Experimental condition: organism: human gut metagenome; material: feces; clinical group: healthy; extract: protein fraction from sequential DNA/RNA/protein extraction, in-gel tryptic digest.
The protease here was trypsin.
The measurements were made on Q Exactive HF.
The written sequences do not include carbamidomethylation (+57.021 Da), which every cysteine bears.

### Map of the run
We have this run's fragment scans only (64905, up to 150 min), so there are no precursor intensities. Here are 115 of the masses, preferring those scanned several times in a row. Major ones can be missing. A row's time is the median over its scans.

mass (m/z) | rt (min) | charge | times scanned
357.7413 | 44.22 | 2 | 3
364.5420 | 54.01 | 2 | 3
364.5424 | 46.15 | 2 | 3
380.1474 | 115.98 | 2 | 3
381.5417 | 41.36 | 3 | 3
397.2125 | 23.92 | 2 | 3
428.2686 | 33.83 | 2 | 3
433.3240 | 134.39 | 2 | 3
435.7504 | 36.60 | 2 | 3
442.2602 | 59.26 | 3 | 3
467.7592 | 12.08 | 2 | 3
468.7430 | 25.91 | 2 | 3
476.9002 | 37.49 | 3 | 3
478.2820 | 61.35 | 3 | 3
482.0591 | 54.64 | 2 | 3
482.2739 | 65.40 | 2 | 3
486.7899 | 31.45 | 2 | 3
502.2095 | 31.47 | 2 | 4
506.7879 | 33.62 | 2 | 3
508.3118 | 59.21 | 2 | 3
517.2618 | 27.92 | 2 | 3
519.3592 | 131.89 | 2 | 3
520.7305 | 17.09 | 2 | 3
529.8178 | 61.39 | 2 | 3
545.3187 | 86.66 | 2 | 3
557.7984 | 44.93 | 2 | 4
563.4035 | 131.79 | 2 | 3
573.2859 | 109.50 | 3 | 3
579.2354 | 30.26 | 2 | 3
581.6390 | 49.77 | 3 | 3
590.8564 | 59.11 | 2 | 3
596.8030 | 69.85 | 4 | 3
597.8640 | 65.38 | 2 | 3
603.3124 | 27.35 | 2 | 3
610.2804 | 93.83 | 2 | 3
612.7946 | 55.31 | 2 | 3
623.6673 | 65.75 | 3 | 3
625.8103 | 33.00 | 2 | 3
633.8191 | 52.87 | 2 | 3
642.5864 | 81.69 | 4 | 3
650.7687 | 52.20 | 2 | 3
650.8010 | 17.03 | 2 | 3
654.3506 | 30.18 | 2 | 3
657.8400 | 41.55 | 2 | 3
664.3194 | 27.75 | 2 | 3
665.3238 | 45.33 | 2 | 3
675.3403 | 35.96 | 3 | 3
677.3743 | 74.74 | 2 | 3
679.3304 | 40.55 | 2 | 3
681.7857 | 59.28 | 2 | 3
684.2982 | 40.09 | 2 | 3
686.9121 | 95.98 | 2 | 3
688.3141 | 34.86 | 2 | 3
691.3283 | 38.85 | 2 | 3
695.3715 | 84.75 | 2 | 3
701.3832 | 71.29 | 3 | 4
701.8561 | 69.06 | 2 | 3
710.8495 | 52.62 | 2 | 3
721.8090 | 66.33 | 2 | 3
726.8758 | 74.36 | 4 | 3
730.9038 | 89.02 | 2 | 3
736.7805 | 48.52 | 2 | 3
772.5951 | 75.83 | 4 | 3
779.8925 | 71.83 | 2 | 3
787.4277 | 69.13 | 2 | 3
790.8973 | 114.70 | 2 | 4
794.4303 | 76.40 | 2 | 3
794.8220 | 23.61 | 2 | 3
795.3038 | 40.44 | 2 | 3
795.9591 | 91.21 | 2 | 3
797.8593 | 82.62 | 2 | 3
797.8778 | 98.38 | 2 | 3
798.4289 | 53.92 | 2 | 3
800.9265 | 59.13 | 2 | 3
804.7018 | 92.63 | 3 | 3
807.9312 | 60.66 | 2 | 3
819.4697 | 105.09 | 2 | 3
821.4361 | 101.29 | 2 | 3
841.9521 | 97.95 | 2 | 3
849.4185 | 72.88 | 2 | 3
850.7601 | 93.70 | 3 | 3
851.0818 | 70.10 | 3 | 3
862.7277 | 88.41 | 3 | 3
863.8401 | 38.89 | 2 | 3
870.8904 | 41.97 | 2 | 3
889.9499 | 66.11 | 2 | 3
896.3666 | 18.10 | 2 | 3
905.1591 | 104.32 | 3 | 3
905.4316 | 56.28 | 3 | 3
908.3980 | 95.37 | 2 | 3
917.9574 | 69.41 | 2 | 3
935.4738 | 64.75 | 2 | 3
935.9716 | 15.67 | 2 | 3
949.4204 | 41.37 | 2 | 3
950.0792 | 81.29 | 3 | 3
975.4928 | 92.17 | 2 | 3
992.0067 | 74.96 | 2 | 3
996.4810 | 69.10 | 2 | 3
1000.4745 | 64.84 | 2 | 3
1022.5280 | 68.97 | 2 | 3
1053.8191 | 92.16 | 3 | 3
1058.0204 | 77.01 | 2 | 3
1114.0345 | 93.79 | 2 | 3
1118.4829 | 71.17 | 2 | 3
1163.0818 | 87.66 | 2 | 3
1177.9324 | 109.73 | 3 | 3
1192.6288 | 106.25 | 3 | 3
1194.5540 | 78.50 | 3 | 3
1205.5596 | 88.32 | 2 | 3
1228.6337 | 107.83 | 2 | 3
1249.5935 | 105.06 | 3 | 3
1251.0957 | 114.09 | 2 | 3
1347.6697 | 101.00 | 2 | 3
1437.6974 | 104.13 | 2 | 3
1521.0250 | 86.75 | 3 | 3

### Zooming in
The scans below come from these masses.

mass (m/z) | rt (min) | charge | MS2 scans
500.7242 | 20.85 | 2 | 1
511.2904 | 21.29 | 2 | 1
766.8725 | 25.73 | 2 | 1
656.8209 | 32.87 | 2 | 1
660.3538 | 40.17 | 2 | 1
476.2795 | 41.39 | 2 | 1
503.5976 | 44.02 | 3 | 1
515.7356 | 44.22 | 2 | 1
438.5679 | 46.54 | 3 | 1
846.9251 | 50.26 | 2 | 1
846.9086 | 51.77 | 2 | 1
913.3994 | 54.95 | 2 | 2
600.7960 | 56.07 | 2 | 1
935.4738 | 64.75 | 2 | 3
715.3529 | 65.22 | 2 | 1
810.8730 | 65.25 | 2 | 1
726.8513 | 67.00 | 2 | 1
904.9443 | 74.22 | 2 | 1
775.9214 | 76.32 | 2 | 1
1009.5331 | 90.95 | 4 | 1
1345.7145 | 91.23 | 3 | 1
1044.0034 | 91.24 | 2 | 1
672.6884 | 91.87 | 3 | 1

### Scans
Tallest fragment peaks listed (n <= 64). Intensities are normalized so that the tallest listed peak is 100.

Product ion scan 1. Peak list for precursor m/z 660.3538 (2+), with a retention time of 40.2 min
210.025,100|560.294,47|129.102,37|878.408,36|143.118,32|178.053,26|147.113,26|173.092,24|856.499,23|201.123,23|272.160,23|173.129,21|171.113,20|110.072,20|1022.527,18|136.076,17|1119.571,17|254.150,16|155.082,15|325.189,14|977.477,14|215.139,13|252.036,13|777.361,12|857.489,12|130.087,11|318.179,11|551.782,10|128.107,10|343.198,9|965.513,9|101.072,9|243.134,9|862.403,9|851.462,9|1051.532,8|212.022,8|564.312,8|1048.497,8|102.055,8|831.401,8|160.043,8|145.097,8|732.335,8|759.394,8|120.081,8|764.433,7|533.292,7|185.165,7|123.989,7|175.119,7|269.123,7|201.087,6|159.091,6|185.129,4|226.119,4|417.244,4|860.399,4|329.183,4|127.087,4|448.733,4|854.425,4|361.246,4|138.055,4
Possible peptides:
1. VTPGNSSIFVGNK - 99%
Identified fragments: [(120.081, "imm(F)"), (129.102, "y1-H2O"), (130.087, "y1-NH3"), (147.113, "y1"), (173.129, "a2"), (201.123, "b2"), (269.123, "internal PGN"), (318.179, "y3"), (417.244, "y4"), (551.782, "y11-NH3²⁺"), (560.294, "y11²⁺"), (564.312, "y5"), (764.433, "y7"), (851.462, "y8"), (965.513, "y9"), (1022.527, "y10"), (1119.571, "y11")]

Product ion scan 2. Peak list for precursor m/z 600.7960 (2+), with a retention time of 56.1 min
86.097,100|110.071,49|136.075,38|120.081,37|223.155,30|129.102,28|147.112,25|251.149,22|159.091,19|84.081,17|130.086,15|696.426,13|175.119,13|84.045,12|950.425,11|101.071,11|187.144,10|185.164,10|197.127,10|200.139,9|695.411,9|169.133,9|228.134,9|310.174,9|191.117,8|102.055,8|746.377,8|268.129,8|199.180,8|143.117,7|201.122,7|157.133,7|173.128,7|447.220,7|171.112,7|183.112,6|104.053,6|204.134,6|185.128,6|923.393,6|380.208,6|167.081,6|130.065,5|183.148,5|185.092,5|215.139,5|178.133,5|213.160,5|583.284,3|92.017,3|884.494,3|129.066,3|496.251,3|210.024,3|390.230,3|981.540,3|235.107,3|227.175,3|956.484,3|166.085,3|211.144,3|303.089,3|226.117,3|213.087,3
Possible peptides:
1. HLFGYSWYK - 98%
Identified fragments: [(84.081, "imm(K-NH3)"), (86.097, "imm(L/I)"), (110.071, "imm(H)"), (120.081, "imm(F)"), (129.102, "y1-H2O"), (130.086, "y1-NH3"), (136.075, "imm(Y)"), (147.112, "y1"), (159.091, "imm(W)"), (223.155, "a2"), (251.149, "b2"), (310.174, "y2"), (380.208, "b3-H2O"), (496.251, "y3"), (583.284, "y4"), (950.425, "y7")]

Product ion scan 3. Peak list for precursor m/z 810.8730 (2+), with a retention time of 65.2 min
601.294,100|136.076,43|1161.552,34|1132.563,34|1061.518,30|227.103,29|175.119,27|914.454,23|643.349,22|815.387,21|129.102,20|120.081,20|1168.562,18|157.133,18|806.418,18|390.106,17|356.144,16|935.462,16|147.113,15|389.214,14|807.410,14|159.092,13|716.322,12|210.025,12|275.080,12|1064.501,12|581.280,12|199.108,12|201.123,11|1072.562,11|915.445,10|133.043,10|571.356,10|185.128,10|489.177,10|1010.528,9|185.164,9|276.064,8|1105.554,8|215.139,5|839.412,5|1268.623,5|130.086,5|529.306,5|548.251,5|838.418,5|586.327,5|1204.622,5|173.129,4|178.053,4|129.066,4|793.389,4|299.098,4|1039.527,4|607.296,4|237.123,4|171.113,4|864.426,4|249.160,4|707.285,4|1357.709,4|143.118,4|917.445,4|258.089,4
Possible peptides:
1. GGCDVAFVVDPDVDR - 99%
Identified fragments: [(120.081, "imm(F)"), (133.043, "imm(C(cam))"), (175.119, "y1"), (275.080, "b3"), (389.214, "y3"), (390.106, "b4"), (489.177, "b5"), (601.294, "y5"), (707.285, "b7"), (716.322, "y6"), (815.387, "y7"), (914.454, "y8"), (1061.518, "y9"), (1132.563, "y10")]
Further peaks fit a co-eluting peptide: AIEM[+15.9949]QLHSLEVPEEYGGPGLSR/3 at m/z 810.06, with b2 185.128, y5 529.306, y6 586.327, y7 643.349, y8 806.418, b7 839.412, y9 935.462, b9 1039.527, y10 1064.501, y11 1161.552, b10 1168.562

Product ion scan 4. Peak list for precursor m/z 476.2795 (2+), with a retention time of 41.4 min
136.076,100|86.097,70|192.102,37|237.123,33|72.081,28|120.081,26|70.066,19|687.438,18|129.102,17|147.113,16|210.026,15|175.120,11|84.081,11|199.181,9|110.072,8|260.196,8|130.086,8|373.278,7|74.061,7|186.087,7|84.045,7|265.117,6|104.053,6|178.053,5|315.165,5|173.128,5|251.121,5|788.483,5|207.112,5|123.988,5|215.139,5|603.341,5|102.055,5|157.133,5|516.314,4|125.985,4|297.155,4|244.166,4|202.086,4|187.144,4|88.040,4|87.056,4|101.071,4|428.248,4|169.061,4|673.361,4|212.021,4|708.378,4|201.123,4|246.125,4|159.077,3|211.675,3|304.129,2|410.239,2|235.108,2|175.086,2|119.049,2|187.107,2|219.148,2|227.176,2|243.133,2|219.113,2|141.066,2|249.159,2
Possible peptides:
1. YTGASVLLK - 99%
Identified fragments: [(72.081, "imm(V)"), (74.061, "imm(T)"), (84.081, "imm(K-NH3)"), (86.097, "imm(L/I)"), (129.102, "y1-H2O"), (130.086, "y1-NH3"), (136.076, "imm(Y)"), (141.066, "internal TG-H2O"), (147.113, "y1"), (159.077, "internal TG"), (187.107, "internal SV"), (199.181, "internal LL-CO"), (227.176, "internal LL"), (237.123, "a2"), (260.196, "y2"), (265.117, "b2"), (304.129, "b3-H2O"), (315.165, "internal GASV"), (373.278, "y3"), (687.438, "y7"), (788.483, "y8")]

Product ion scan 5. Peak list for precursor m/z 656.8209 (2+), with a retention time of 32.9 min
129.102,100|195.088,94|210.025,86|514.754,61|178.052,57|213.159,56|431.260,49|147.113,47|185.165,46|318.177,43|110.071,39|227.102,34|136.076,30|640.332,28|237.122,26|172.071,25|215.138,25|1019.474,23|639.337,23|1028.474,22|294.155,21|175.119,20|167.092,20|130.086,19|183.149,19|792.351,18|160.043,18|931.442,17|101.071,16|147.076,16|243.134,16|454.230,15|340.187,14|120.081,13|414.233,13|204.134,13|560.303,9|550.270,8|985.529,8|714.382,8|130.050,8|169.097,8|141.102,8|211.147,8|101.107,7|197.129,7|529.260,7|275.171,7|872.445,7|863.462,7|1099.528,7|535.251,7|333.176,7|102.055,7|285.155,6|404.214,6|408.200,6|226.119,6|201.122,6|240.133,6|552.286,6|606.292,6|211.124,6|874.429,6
Possible peptides:
1. GHVNIADAMAGEK - 99%
Identified fragments: [(101.107, "imm(K)"), (102.055, "imm(E)"), (110.071, "imm(H)"), (129.102, "y1-H2O"), (130.086, "y1-NH3"), (147.113, "y1"), (167.092, "a2"), (195.088, "b2"), (294.155, "b3"), (333.176, "y3"), (404.214, "y4"), (408.200, "b4"), (535.251, "y5"), (606.292, "y6"), (792.351, "y8"), (1019.474, "y10")]

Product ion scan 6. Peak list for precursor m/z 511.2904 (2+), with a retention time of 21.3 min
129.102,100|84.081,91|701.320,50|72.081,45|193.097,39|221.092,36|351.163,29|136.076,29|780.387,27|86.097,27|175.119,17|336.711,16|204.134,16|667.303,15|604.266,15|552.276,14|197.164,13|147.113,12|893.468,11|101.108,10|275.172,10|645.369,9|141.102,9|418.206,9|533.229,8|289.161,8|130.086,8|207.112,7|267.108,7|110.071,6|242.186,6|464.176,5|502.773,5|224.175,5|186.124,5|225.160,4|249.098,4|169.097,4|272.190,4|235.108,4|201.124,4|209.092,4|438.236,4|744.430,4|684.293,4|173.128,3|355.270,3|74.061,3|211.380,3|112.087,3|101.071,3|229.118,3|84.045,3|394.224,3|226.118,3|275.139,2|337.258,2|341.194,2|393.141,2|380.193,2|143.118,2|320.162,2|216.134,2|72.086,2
Possible peptides:
1. KLIDGGYAGK - 90%
Identified fragments: [(84.081, "imm(K-NH3)"), (86.097, "imm(L/I)"), (101.108, "a1"), (129.102, "y1-H2O"), (130.086, "y1-NH3"), (136.076, "imm(Y)"), (147.113, "y1"), (186.124, "y2-H2O"), (204.134, "y2"), (224.175, "b2-H2O"), (225.160, "b2-NH3"), (242.186, "b2"), (275.172, "y3"), (337.258, "b3-H2O"), (355.270, "b3"), (393.141, "internal DGGY"), (438.236, "y4"), (502.773, "precursor-NH3²⁺"), (552.276, "y6"), (667.303, "y7"), (780.387, "y8"), (893.468, "y9")]
Further peaks fit a co-eluting peptide: GYVPADENR/2 at m/z 510.74, with y1 175.119, b2 221.092, y2 289.161, b3 320.162, y3 418.206, y4 533.229, y5 604.266, y6 701.320

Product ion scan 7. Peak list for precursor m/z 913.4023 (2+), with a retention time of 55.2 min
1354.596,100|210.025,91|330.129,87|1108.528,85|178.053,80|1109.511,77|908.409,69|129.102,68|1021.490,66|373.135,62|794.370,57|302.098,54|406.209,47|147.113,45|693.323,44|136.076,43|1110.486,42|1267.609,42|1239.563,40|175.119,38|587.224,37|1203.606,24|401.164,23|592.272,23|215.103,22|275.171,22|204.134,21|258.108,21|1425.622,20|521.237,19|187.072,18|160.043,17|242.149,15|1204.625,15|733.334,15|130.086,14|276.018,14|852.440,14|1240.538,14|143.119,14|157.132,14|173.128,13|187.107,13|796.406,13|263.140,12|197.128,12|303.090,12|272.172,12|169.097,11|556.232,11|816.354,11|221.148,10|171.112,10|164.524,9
Possible peptides: unknown

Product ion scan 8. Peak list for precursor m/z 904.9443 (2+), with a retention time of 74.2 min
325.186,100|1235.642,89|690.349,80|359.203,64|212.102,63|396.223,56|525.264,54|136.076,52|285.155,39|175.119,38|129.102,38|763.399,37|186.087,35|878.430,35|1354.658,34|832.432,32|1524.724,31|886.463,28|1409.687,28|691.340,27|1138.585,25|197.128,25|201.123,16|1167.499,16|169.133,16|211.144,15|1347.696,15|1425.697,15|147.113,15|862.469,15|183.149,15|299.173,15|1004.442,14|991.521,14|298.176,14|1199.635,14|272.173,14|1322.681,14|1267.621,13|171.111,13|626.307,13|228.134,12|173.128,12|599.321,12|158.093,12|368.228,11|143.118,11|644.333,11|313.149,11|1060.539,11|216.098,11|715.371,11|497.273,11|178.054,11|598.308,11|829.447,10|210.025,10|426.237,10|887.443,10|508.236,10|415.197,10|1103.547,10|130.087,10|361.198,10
Possible peptides:
1. APSQASEFIYAAVDPSR - 99%
Identified fragments: [(136.076, "imm(Y)"), (158.093, "y1-NH3"), (175.119, "y1"), (228.134, "a3"), (313.149, "internal PSQ"), (359.203, "y3"), (644.333, "y6"), (715.371, "y7"), (878.430, "y8"), (991.521, "y9"), (1138.585, "y10"), (1267.621, "y11"), (1354.658, "y12"), (1425.697, "y13")]

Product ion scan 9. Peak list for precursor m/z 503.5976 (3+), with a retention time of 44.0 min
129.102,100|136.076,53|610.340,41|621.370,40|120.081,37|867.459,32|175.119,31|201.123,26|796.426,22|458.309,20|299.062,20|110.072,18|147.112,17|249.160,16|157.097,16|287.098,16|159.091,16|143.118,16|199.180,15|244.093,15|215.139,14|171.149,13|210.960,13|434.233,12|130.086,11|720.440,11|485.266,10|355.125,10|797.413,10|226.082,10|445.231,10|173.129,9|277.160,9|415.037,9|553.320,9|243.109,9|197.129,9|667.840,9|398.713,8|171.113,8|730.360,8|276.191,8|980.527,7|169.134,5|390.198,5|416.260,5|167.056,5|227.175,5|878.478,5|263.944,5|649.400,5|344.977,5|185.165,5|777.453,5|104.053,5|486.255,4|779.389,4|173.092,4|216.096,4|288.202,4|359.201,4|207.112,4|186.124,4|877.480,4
Possible peptides:
1. GVQNEIAWGHQIR at M+1 - 98%
Identified fragments: [(110.072, "imm(H)"), (129.102, "a2"), (157.097, "b2"), (159.091, "imm(W)"), (175.119, "y1"), (277.160, "y4²⁺"), (288.202, "y2"), (390.198, "y6-NH3²⁺"), (398.713, "y6²⁺"), (416.260, "y3"), (434.233, "y7²⁺"), (553.320, "y4"), (610.340, "y5"), (667.840, "y11-NH3²⁺"), (779.389, "y6-NH3"), (796.426, "y6"), (867.459, "y7")]

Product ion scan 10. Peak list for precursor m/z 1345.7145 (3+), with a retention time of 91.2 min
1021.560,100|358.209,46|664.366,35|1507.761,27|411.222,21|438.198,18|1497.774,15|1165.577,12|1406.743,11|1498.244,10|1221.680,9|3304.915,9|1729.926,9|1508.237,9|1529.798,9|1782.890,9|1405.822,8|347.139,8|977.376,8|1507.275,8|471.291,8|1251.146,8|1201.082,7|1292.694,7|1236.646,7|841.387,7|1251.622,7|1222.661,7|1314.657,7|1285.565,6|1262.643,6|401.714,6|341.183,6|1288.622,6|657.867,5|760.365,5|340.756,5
Possible peptides:
1. SCVACGNDIALIKLSRSAQLGDAVQLASLPPAGDILPNK at M+2 - 55%
2. anything else - 45%
Identified fragments: [(341.183, "y3-NH3"), (347.139, "b3"), (358.209, "y3"), (438.198, "internal PPAGD"), (471.291, "y4"), (977.376, "b9"), (1021.560, "y10"), (1165.577, "b22²⁺"), (1201.082, "b23²⁺"), (1221.680, "y12"), (1314.657, "b25²⁺"), (1405.822, "y14"), (1406.743, "b27²⁺"), (1497.774, "b14-H2O"), (1498.244, "b29-NH3²⁺")]

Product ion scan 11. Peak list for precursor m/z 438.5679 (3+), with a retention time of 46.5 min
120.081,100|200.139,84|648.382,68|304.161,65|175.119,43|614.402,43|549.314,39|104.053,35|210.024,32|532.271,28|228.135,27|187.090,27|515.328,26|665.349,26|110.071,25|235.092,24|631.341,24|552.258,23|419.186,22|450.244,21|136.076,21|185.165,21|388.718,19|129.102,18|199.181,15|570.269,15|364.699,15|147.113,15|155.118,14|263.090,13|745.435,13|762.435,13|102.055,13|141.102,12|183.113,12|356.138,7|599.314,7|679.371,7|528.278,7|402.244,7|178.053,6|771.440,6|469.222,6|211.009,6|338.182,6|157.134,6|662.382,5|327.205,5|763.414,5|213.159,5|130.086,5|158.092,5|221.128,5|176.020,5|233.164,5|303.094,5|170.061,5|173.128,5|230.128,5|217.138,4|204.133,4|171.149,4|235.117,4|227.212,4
Possible peptides:
1. MSHITIVLDER - 99%
Identified fragments: [(102.055, "imm(E)"), (104.053, "imm(M)"), (110.071, "imm(H)"), (158.092, "y1-NH3"), (175.119, "y1"), (235.117, "b4²⁺"), (304.161, "y2"), (338.182, "internal SHI"), (356.138, "b3"), (419.186, "y3"), (469.222, "b4"), (532.271, "y4"), (552.258, "b5-H2O"), (570.269, "b5"), (631.341, "y5"), (665.349, "b6-H2O")]

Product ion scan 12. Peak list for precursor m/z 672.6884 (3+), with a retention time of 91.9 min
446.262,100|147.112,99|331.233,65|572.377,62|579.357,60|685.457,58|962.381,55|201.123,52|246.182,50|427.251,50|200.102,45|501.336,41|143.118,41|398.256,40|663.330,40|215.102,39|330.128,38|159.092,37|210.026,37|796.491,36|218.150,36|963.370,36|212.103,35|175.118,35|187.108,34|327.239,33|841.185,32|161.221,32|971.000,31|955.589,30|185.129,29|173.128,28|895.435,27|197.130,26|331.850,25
Possible peptides:
1. GAGTM[+15.9949]LQGDDVAAQLAGILAK - 90%
Identified fragments: [(147.112, "y1"), (201.123, "y2-NH3"), (218.150, "y2"), (330.128, "internal DDV"), (331.233, "y3"), (501.336, "y5"), (572.377, "y6"), (685.457, "y7"), (796.491, "y8-NH3"), (955.589, "y10"), (962.381, "b10"), (971.000, "y20-H2O²⁺")]

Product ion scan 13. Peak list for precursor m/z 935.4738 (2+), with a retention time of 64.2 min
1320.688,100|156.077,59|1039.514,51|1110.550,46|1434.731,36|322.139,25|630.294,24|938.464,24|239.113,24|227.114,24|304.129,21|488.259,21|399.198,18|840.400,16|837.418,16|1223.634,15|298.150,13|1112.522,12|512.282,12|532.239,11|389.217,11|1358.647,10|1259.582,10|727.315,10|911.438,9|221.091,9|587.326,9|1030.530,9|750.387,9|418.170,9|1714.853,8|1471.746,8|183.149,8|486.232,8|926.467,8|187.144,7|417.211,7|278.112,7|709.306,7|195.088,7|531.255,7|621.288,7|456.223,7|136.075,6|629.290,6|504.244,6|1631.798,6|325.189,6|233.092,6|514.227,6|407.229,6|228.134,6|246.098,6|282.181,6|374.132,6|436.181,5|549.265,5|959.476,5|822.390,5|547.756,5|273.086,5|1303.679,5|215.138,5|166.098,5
Possible peptides:
1. HTCGGTLIASNFVLTAAH - 99%
Identified fragments: [(156.077, "y1"), (227.114, "y2"), (239.113, "b2"), (298.150, "y3"), (399.198, "y4"), (456.223, "b9²⁺"), (512.282, "y5"), (547.756, "b11-H2O²⁺"), (621.288, "b12-H2O²⁺"), (630.294, "b12²⁺"), (709.306, "b7-H2O"), (727.315, "b7"), (822.390, "b8-H2O"), (840.400, "b8"), (911.438, "b9"), (926.467, "precursor-H2O²⁺"), (1030.530, "y10"), (1112.522, "b11"), (1259.582, "b12"), (1358.647, "b13"), (1471.746, "b14"), (1714.853, "b17")]

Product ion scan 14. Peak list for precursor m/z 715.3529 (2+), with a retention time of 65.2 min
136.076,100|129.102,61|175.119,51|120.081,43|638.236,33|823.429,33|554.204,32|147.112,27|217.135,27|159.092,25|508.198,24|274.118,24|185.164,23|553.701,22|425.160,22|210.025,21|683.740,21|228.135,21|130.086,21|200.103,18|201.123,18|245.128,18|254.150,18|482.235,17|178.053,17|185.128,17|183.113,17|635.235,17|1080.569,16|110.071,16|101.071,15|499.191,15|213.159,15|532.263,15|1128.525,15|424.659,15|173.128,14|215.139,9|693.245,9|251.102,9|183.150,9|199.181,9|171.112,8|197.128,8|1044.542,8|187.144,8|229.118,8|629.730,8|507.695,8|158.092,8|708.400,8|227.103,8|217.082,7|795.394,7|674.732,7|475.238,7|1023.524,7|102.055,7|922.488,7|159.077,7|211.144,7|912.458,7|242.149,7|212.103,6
Possible peptides:
1. ADYGTVDILYGSR - 99%
Identified fragments: [(136.076, "imm(Y)"), (158.092, "y1-NH3"), (159.077, "a2"), (175.119, "y1"), (245.128, "y2-NH3"), (482.235, "y4"), (508.198, "b5"), (708.400, "y6"), (823.429, "y7"), (922.488, "y8"), (1080.569, "y10")]

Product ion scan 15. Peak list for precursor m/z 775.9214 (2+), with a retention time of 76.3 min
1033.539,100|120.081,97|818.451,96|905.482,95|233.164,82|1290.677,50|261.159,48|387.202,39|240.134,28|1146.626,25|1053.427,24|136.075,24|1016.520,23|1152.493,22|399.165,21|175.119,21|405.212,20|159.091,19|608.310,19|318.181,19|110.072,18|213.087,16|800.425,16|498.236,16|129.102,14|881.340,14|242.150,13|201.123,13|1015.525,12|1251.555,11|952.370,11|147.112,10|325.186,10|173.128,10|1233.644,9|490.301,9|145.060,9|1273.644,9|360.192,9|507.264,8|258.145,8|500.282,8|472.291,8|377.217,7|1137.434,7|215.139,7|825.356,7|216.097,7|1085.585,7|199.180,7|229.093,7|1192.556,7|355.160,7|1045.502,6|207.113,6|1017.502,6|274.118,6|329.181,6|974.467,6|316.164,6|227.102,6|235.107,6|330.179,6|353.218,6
Possible peptides:
1. FLGSIQSPITNFAR - 99%
Identified fragments: [(120.081, "imm(F)"), (145.060, "internal GS"), (173.128, "internal SI-CO"), (175.119, "y1"), (201.123, "internal SI"), (215.139, "internal IT"), (216.097, "internal QS"), (233.164, "a2"), (240.134, "internal LGS-H2O"), (242.150, "internal IQ"), (258.145, "internal LGS"), (261.159, "b2"), (318.181, "b3"), (329.181, "internal SIQ"), (377.217, "a4"), (387.202, "b4-H2O"), (405.212, "b4"), (500.282, "b5-H2O"), (507.264, "y4"), (608.310, "y5"), (818.451, "y7"), (905.482, "y8"), (1015.525, "y9-H2O"), (1016.520, "y9-NH3"), (1033.539, "y9"), (1146.626, "y10"), (1233.644, "y11"), (1273.644, "y12-NH3"), (1290.677, "y12")]

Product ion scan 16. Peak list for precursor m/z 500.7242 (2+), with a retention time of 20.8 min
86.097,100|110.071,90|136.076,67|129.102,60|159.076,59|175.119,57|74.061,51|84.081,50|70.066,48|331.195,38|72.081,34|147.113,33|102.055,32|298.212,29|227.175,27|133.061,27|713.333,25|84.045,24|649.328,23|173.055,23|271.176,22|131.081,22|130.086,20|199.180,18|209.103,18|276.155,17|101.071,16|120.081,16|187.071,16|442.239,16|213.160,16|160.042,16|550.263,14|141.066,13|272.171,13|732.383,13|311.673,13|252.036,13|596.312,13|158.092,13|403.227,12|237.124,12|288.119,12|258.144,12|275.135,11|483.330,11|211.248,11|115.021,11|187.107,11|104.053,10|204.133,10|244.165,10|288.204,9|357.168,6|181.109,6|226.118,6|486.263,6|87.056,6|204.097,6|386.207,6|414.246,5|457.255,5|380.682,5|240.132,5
Possible peptides:
1. TGEYM[+15.9949]ERV - 98%
Identified fragments: [(72.081, "imm(V)"), (74.061, "a1"), (84.045, "imm(E-H2O)"), (102.055, "imm(E)"), (104.053, "imm(M)"), (131.081, "a2"), (136.076, "imm(Y)"), (141.066, "b2-H2O"), (159.076, "b2"), (288.119, "b3"), (357.168, "y5²⁺"), (386.207, "y3-NH3"), (403.227, "y3"), (486.263, "y4-CH4SO"), (550.263, "y4"), (649.328, "y5-CH4SO"), (713.333, "y5")]

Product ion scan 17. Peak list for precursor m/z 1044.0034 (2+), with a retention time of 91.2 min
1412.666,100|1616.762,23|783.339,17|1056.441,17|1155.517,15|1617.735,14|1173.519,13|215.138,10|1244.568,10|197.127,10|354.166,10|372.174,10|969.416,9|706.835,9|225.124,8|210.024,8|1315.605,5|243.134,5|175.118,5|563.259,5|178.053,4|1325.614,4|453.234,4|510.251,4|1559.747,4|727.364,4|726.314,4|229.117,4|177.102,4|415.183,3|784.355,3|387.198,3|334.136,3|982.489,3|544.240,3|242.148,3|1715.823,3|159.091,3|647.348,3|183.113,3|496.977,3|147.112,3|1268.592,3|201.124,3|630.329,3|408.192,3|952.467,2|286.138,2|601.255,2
Possible peptides:
1. EIEVGFPAASETEYEFLR - 99%
Identified fragments: [(175.118, "y1"), (201.124, "internal EV-CO"), (215.138, "a2"), (225.124, "b2-H2O"), (229.117, "internal EV"), (243.134, "b2"), (286.138, "internal EVG"), (354.166, "b3-H2O"), (372.174, "b3"), (387.198, "internal FPAA"), (453.234, "b4-H2O"), (510.251, "b5-H2O"), (706.835, "y12²⁺"), (727.364, "y5"), (1155.517, "y9-H2O"), (1173.519, "y9"), (1244.568, "y10"), (1315.605, "y11"), (1412.666, "y12"), (1559.747, "y13"), (1616.762, "y14"), (1715.823, "y15")]

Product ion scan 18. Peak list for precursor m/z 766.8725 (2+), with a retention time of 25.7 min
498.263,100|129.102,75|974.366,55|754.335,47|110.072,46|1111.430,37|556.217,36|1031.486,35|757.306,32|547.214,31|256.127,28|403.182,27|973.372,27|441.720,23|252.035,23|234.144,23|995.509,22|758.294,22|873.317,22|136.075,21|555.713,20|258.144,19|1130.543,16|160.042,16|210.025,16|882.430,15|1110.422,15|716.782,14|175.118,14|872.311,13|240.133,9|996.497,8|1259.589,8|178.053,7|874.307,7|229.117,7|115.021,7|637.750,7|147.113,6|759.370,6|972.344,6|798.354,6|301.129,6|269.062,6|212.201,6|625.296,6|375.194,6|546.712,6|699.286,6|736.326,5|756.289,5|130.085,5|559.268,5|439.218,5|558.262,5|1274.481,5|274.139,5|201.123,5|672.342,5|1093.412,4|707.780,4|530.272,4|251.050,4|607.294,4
Possible peptides:
1. SSVEVSNASHMAVSK - 99%
Identified fragments: [(110.072, "imm(H)"), (129.102, "y1-H2O"), (130.085, "y1-NH3"), (147.113, "y1"), (234.144, "y2"), (256.127, "b3-H2O"), (274.139, "b3"), (403.182, "b4"), (672.342, "y6"), (759.370, "y7"), (1031.486, "y10"), (1130.543, "y11"), (1259.589, "y12")]

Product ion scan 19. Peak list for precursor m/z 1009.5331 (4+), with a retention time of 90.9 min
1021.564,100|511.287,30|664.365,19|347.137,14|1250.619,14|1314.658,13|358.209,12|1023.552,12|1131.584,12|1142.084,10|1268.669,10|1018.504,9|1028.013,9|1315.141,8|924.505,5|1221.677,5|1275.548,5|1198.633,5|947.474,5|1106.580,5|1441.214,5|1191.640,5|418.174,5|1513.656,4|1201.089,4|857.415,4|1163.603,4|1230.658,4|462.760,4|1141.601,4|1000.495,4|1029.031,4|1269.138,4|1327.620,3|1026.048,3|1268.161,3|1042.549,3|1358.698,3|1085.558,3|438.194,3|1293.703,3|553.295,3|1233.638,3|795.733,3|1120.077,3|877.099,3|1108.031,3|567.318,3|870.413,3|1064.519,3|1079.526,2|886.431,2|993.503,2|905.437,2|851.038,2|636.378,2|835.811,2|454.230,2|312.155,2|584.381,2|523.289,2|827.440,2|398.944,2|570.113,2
Possible peptides:
1. SCVACGNDIALIKLSRSAQLGDAVQLASLPPAGDILPNK at M+2 - 60%
2. SCVACGN[+0.9840]DIALIKLSRSAQLGDAVQLASLPPAGDILPNK at M+1 - 15%
3. SCVACGNDIALIKLSRSAQLGDAVQ[+0.9840]LASLPPAGDILPNK at M+1 - 10%
4. anything else - 15%
The 1 Da shift has two readings: isotope or deamidation.
Identified fragments, taking the likeliest candidate: [(347.137, "b3"), (358.209, "y3"), (418.174, "b4"), (438.194, "internal PPAGD"), (454.230, "internal PAGDI"), (462.760, "y9²⁺"), (511.287, "y10²⁺"), (584.381, "y5"), (924.505, "y9"), (1021.564, "y10"), (1201.089, "b23²⁺"), (1221.677, "y12"), (1250.619, "b24²⁺"), (1314.658, "b25²⁺"), (1441.214, "b28-H2O²⁺")]

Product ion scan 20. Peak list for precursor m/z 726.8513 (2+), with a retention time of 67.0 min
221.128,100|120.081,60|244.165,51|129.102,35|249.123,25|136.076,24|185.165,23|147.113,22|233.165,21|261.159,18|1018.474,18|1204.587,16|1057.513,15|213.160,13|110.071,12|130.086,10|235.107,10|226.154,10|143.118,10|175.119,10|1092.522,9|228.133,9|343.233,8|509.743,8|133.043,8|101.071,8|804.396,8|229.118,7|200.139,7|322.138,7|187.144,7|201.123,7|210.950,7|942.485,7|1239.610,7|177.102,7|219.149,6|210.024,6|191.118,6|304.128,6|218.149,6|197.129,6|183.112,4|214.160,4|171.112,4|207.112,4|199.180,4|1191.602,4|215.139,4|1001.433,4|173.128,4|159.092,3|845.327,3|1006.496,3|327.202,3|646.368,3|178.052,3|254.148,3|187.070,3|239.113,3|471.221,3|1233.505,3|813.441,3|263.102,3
Possible peptides:
1. TFFDENNLEVPK - 99%
Identified fragments: [(120.081, "imm(F)"), (129.102, "y1-H2O"), (130.086, "y1-NH3"), (147.113, "y1"), (197.129, "internal VP"), (200.139, "internal NL-CO"), (201.123, "internal EV-CO"), (221.128, "a2"), (226.154, "y2-H2O"), (228.133, "internal NL"), (229.118, "internal EV"), (235.107, "internal FD-CO"), (244.165, "y2"), (249.123, "b2"), (263.102, "internal FD"), (343.233, "y3"), (471.221, "internal ENNL"), (813.441, "y7"), (942.485, "y8"), (1057.513, "y9"), (1204.587, "y10")]

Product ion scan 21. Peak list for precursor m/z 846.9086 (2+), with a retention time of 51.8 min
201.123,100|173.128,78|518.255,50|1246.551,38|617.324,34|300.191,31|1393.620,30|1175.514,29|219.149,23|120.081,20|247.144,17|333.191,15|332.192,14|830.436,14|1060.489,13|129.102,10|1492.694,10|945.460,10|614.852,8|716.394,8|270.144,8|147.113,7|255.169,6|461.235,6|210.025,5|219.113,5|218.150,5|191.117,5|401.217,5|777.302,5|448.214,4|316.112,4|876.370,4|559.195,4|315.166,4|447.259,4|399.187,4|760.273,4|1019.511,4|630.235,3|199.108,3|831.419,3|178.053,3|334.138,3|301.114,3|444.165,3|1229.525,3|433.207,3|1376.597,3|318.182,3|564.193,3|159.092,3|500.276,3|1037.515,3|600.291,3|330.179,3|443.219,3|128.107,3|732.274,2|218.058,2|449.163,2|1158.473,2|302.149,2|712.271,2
Possible peptides:
1. TVVFADDDNVVGENAK - 99%
Identified fragments: [(120.081, "imm(F)"), (129.102, "y1-H2O"), (147.113, "y1"), (173.128, "a2"), (191.117, "internal FA-CO"), (201.123, "b2"), (218.150, "y2"), (219.113, "internal FA"), (219.149, "internal VF-CO"), (247.144, "internal VF"), (300.191, "b3"), (301.114, "internal GEN"), (315.166, "y3-NH3"), (318.182, "internal VFA"), (332.192, "y3"), (334.138, "internal FAD"), (433.207, "internal VFAD"), (443.219, "y4-H2O"), (447.259, "b4"), (449.163, "internal FADD"), (461.235, "y4"), (518.255, "y5"), (617.324, "y6"), (716.394, "y7"), (830.436, "y8"), (945.460, "y9"), (1060.489, "y10"), (1175.514, "y11"), (1229.525, "y12-NH3"), (1246.551, "y12"), (1376.597, "y13-NH3"), (1393.620, "y13"), (1492.694, "y14")]

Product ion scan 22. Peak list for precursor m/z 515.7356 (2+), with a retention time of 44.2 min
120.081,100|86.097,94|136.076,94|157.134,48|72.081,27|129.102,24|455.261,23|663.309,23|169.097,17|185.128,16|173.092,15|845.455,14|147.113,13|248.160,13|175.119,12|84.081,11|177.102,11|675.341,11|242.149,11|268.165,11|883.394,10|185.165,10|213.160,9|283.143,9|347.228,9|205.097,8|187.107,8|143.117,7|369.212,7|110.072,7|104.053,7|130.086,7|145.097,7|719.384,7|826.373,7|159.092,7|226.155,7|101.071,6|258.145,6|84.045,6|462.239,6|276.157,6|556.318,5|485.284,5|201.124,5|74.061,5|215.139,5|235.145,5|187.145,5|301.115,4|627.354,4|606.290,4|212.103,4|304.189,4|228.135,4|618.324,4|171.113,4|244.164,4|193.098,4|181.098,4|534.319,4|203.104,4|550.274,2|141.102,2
Possible peptides:
1. FGYGGSWEK - 99%
Identified fragments: [(84.045, "imm(E-H2O)"), (84.081, "imm(K-NH3)"), (120.081, "imm(F)"), (129.102, "y1-H2O"), (130.086, "y1-NH3"), (136.076, "imm(Y)"), (147.113, "y1"), (159.092, "imm(W)"), (177.102, "a2"), (205.097, "b2"), (258.145, "y2-H2O"), (276.157, "y2"), (462.239, "y3"), (606.290, "y5"), (663.309, "y6"), (826.373, "y7"), (883.394, "y8")]

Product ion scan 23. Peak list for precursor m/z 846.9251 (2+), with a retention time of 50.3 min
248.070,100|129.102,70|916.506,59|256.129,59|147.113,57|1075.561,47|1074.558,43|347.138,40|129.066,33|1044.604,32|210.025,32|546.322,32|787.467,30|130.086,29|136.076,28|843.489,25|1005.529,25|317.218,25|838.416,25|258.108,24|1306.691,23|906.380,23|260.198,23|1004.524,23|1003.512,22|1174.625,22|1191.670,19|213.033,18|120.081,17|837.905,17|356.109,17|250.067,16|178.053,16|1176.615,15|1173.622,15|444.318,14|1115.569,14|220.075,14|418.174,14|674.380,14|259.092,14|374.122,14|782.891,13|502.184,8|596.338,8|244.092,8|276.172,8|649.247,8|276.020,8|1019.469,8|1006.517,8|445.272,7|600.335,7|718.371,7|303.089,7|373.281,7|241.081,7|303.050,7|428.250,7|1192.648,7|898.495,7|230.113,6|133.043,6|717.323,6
Possible peptides:
1. GAEEDFKELQTQGIK - 99%
Identified fragments: [(120.081, "imm(F)"), (129.066, "b2"), (129.102, "y1-H2O"), (130.086, "y1-NH3"), (147.113, "y1"), (230.113, "a3"), (241.081, "internal EE-H2O"), (258.108, "b3"), (259.092, "internal EE"), (260.198, "y2"), (276.172, "internal FK"), (317.218, "y3"), (428.250, "y4-NH3"), (445.272, "y4"), (502.184, "b5"), (546.322, "y5"), (596.338, "y10²⁺"), (649.247, "b6"), (674.380, "y6"), (717.323, "b13²⁺"), (718.371, "y12²⁺"), (782.891, "y13²⁺"), (787.467, "y7"), (837.905, "precursor-H2O²⁺"), (838.416, "precursor-NH3²⁺"), (898.495, "y8-H2O"), (906.380, "b8"), (916.506, "y8"), (1019.469, "b9"), (1044.604, "y9"), (1174.625, "y10-NH3"), (1191.670, "y10"), (1306.691, "y11")]

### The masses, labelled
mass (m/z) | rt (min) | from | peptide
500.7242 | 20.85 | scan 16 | TGEYM[+15.9949]ERV
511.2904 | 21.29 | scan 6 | KLIDGGYAGK
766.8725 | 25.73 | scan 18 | SSVEVSNASHMAVSK
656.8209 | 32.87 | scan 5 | GHVNIADAMAGEK
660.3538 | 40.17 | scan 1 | VTPGNSSIFVGNK
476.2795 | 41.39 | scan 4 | YTGASVLLK
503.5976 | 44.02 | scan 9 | GVQNEIAWGHQIR at M+1
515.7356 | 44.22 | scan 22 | FGYGGSWEK
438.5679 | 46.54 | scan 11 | MSHITIVLDER
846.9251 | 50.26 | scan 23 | GAEEDFKELQTQGIK
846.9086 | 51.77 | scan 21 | TVVFADDDNVVGENAK
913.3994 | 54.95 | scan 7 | unassigned
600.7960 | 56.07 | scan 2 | HLFGYSWYK
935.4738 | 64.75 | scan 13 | HTCGGTLIASNFVLTAAH
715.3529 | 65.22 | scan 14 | ADYGTVDILYGSR
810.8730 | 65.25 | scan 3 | GGCDVAFVVDPDVDR
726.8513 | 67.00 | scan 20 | TFFDENNLEVPK
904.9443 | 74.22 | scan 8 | APSQASEFIYAAVDPSR
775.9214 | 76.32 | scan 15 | FLGSIQSPITNFAR
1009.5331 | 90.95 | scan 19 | SCVACGNDIALIKLSRSAQLGDAVQLASLPPAGDILPNK at M+2 (uncertain)
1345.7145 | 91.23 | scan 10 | SCVACGNDIALIKLSRSAQLGDAVQLASLPPAGDILPNK at M+2 (uncertain)
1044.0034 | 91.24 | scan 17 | EIEVGFPAASETEYEFLR
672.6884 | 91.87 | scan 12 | GAGTM[+15.9949]LQGDDVAAQLAGILAK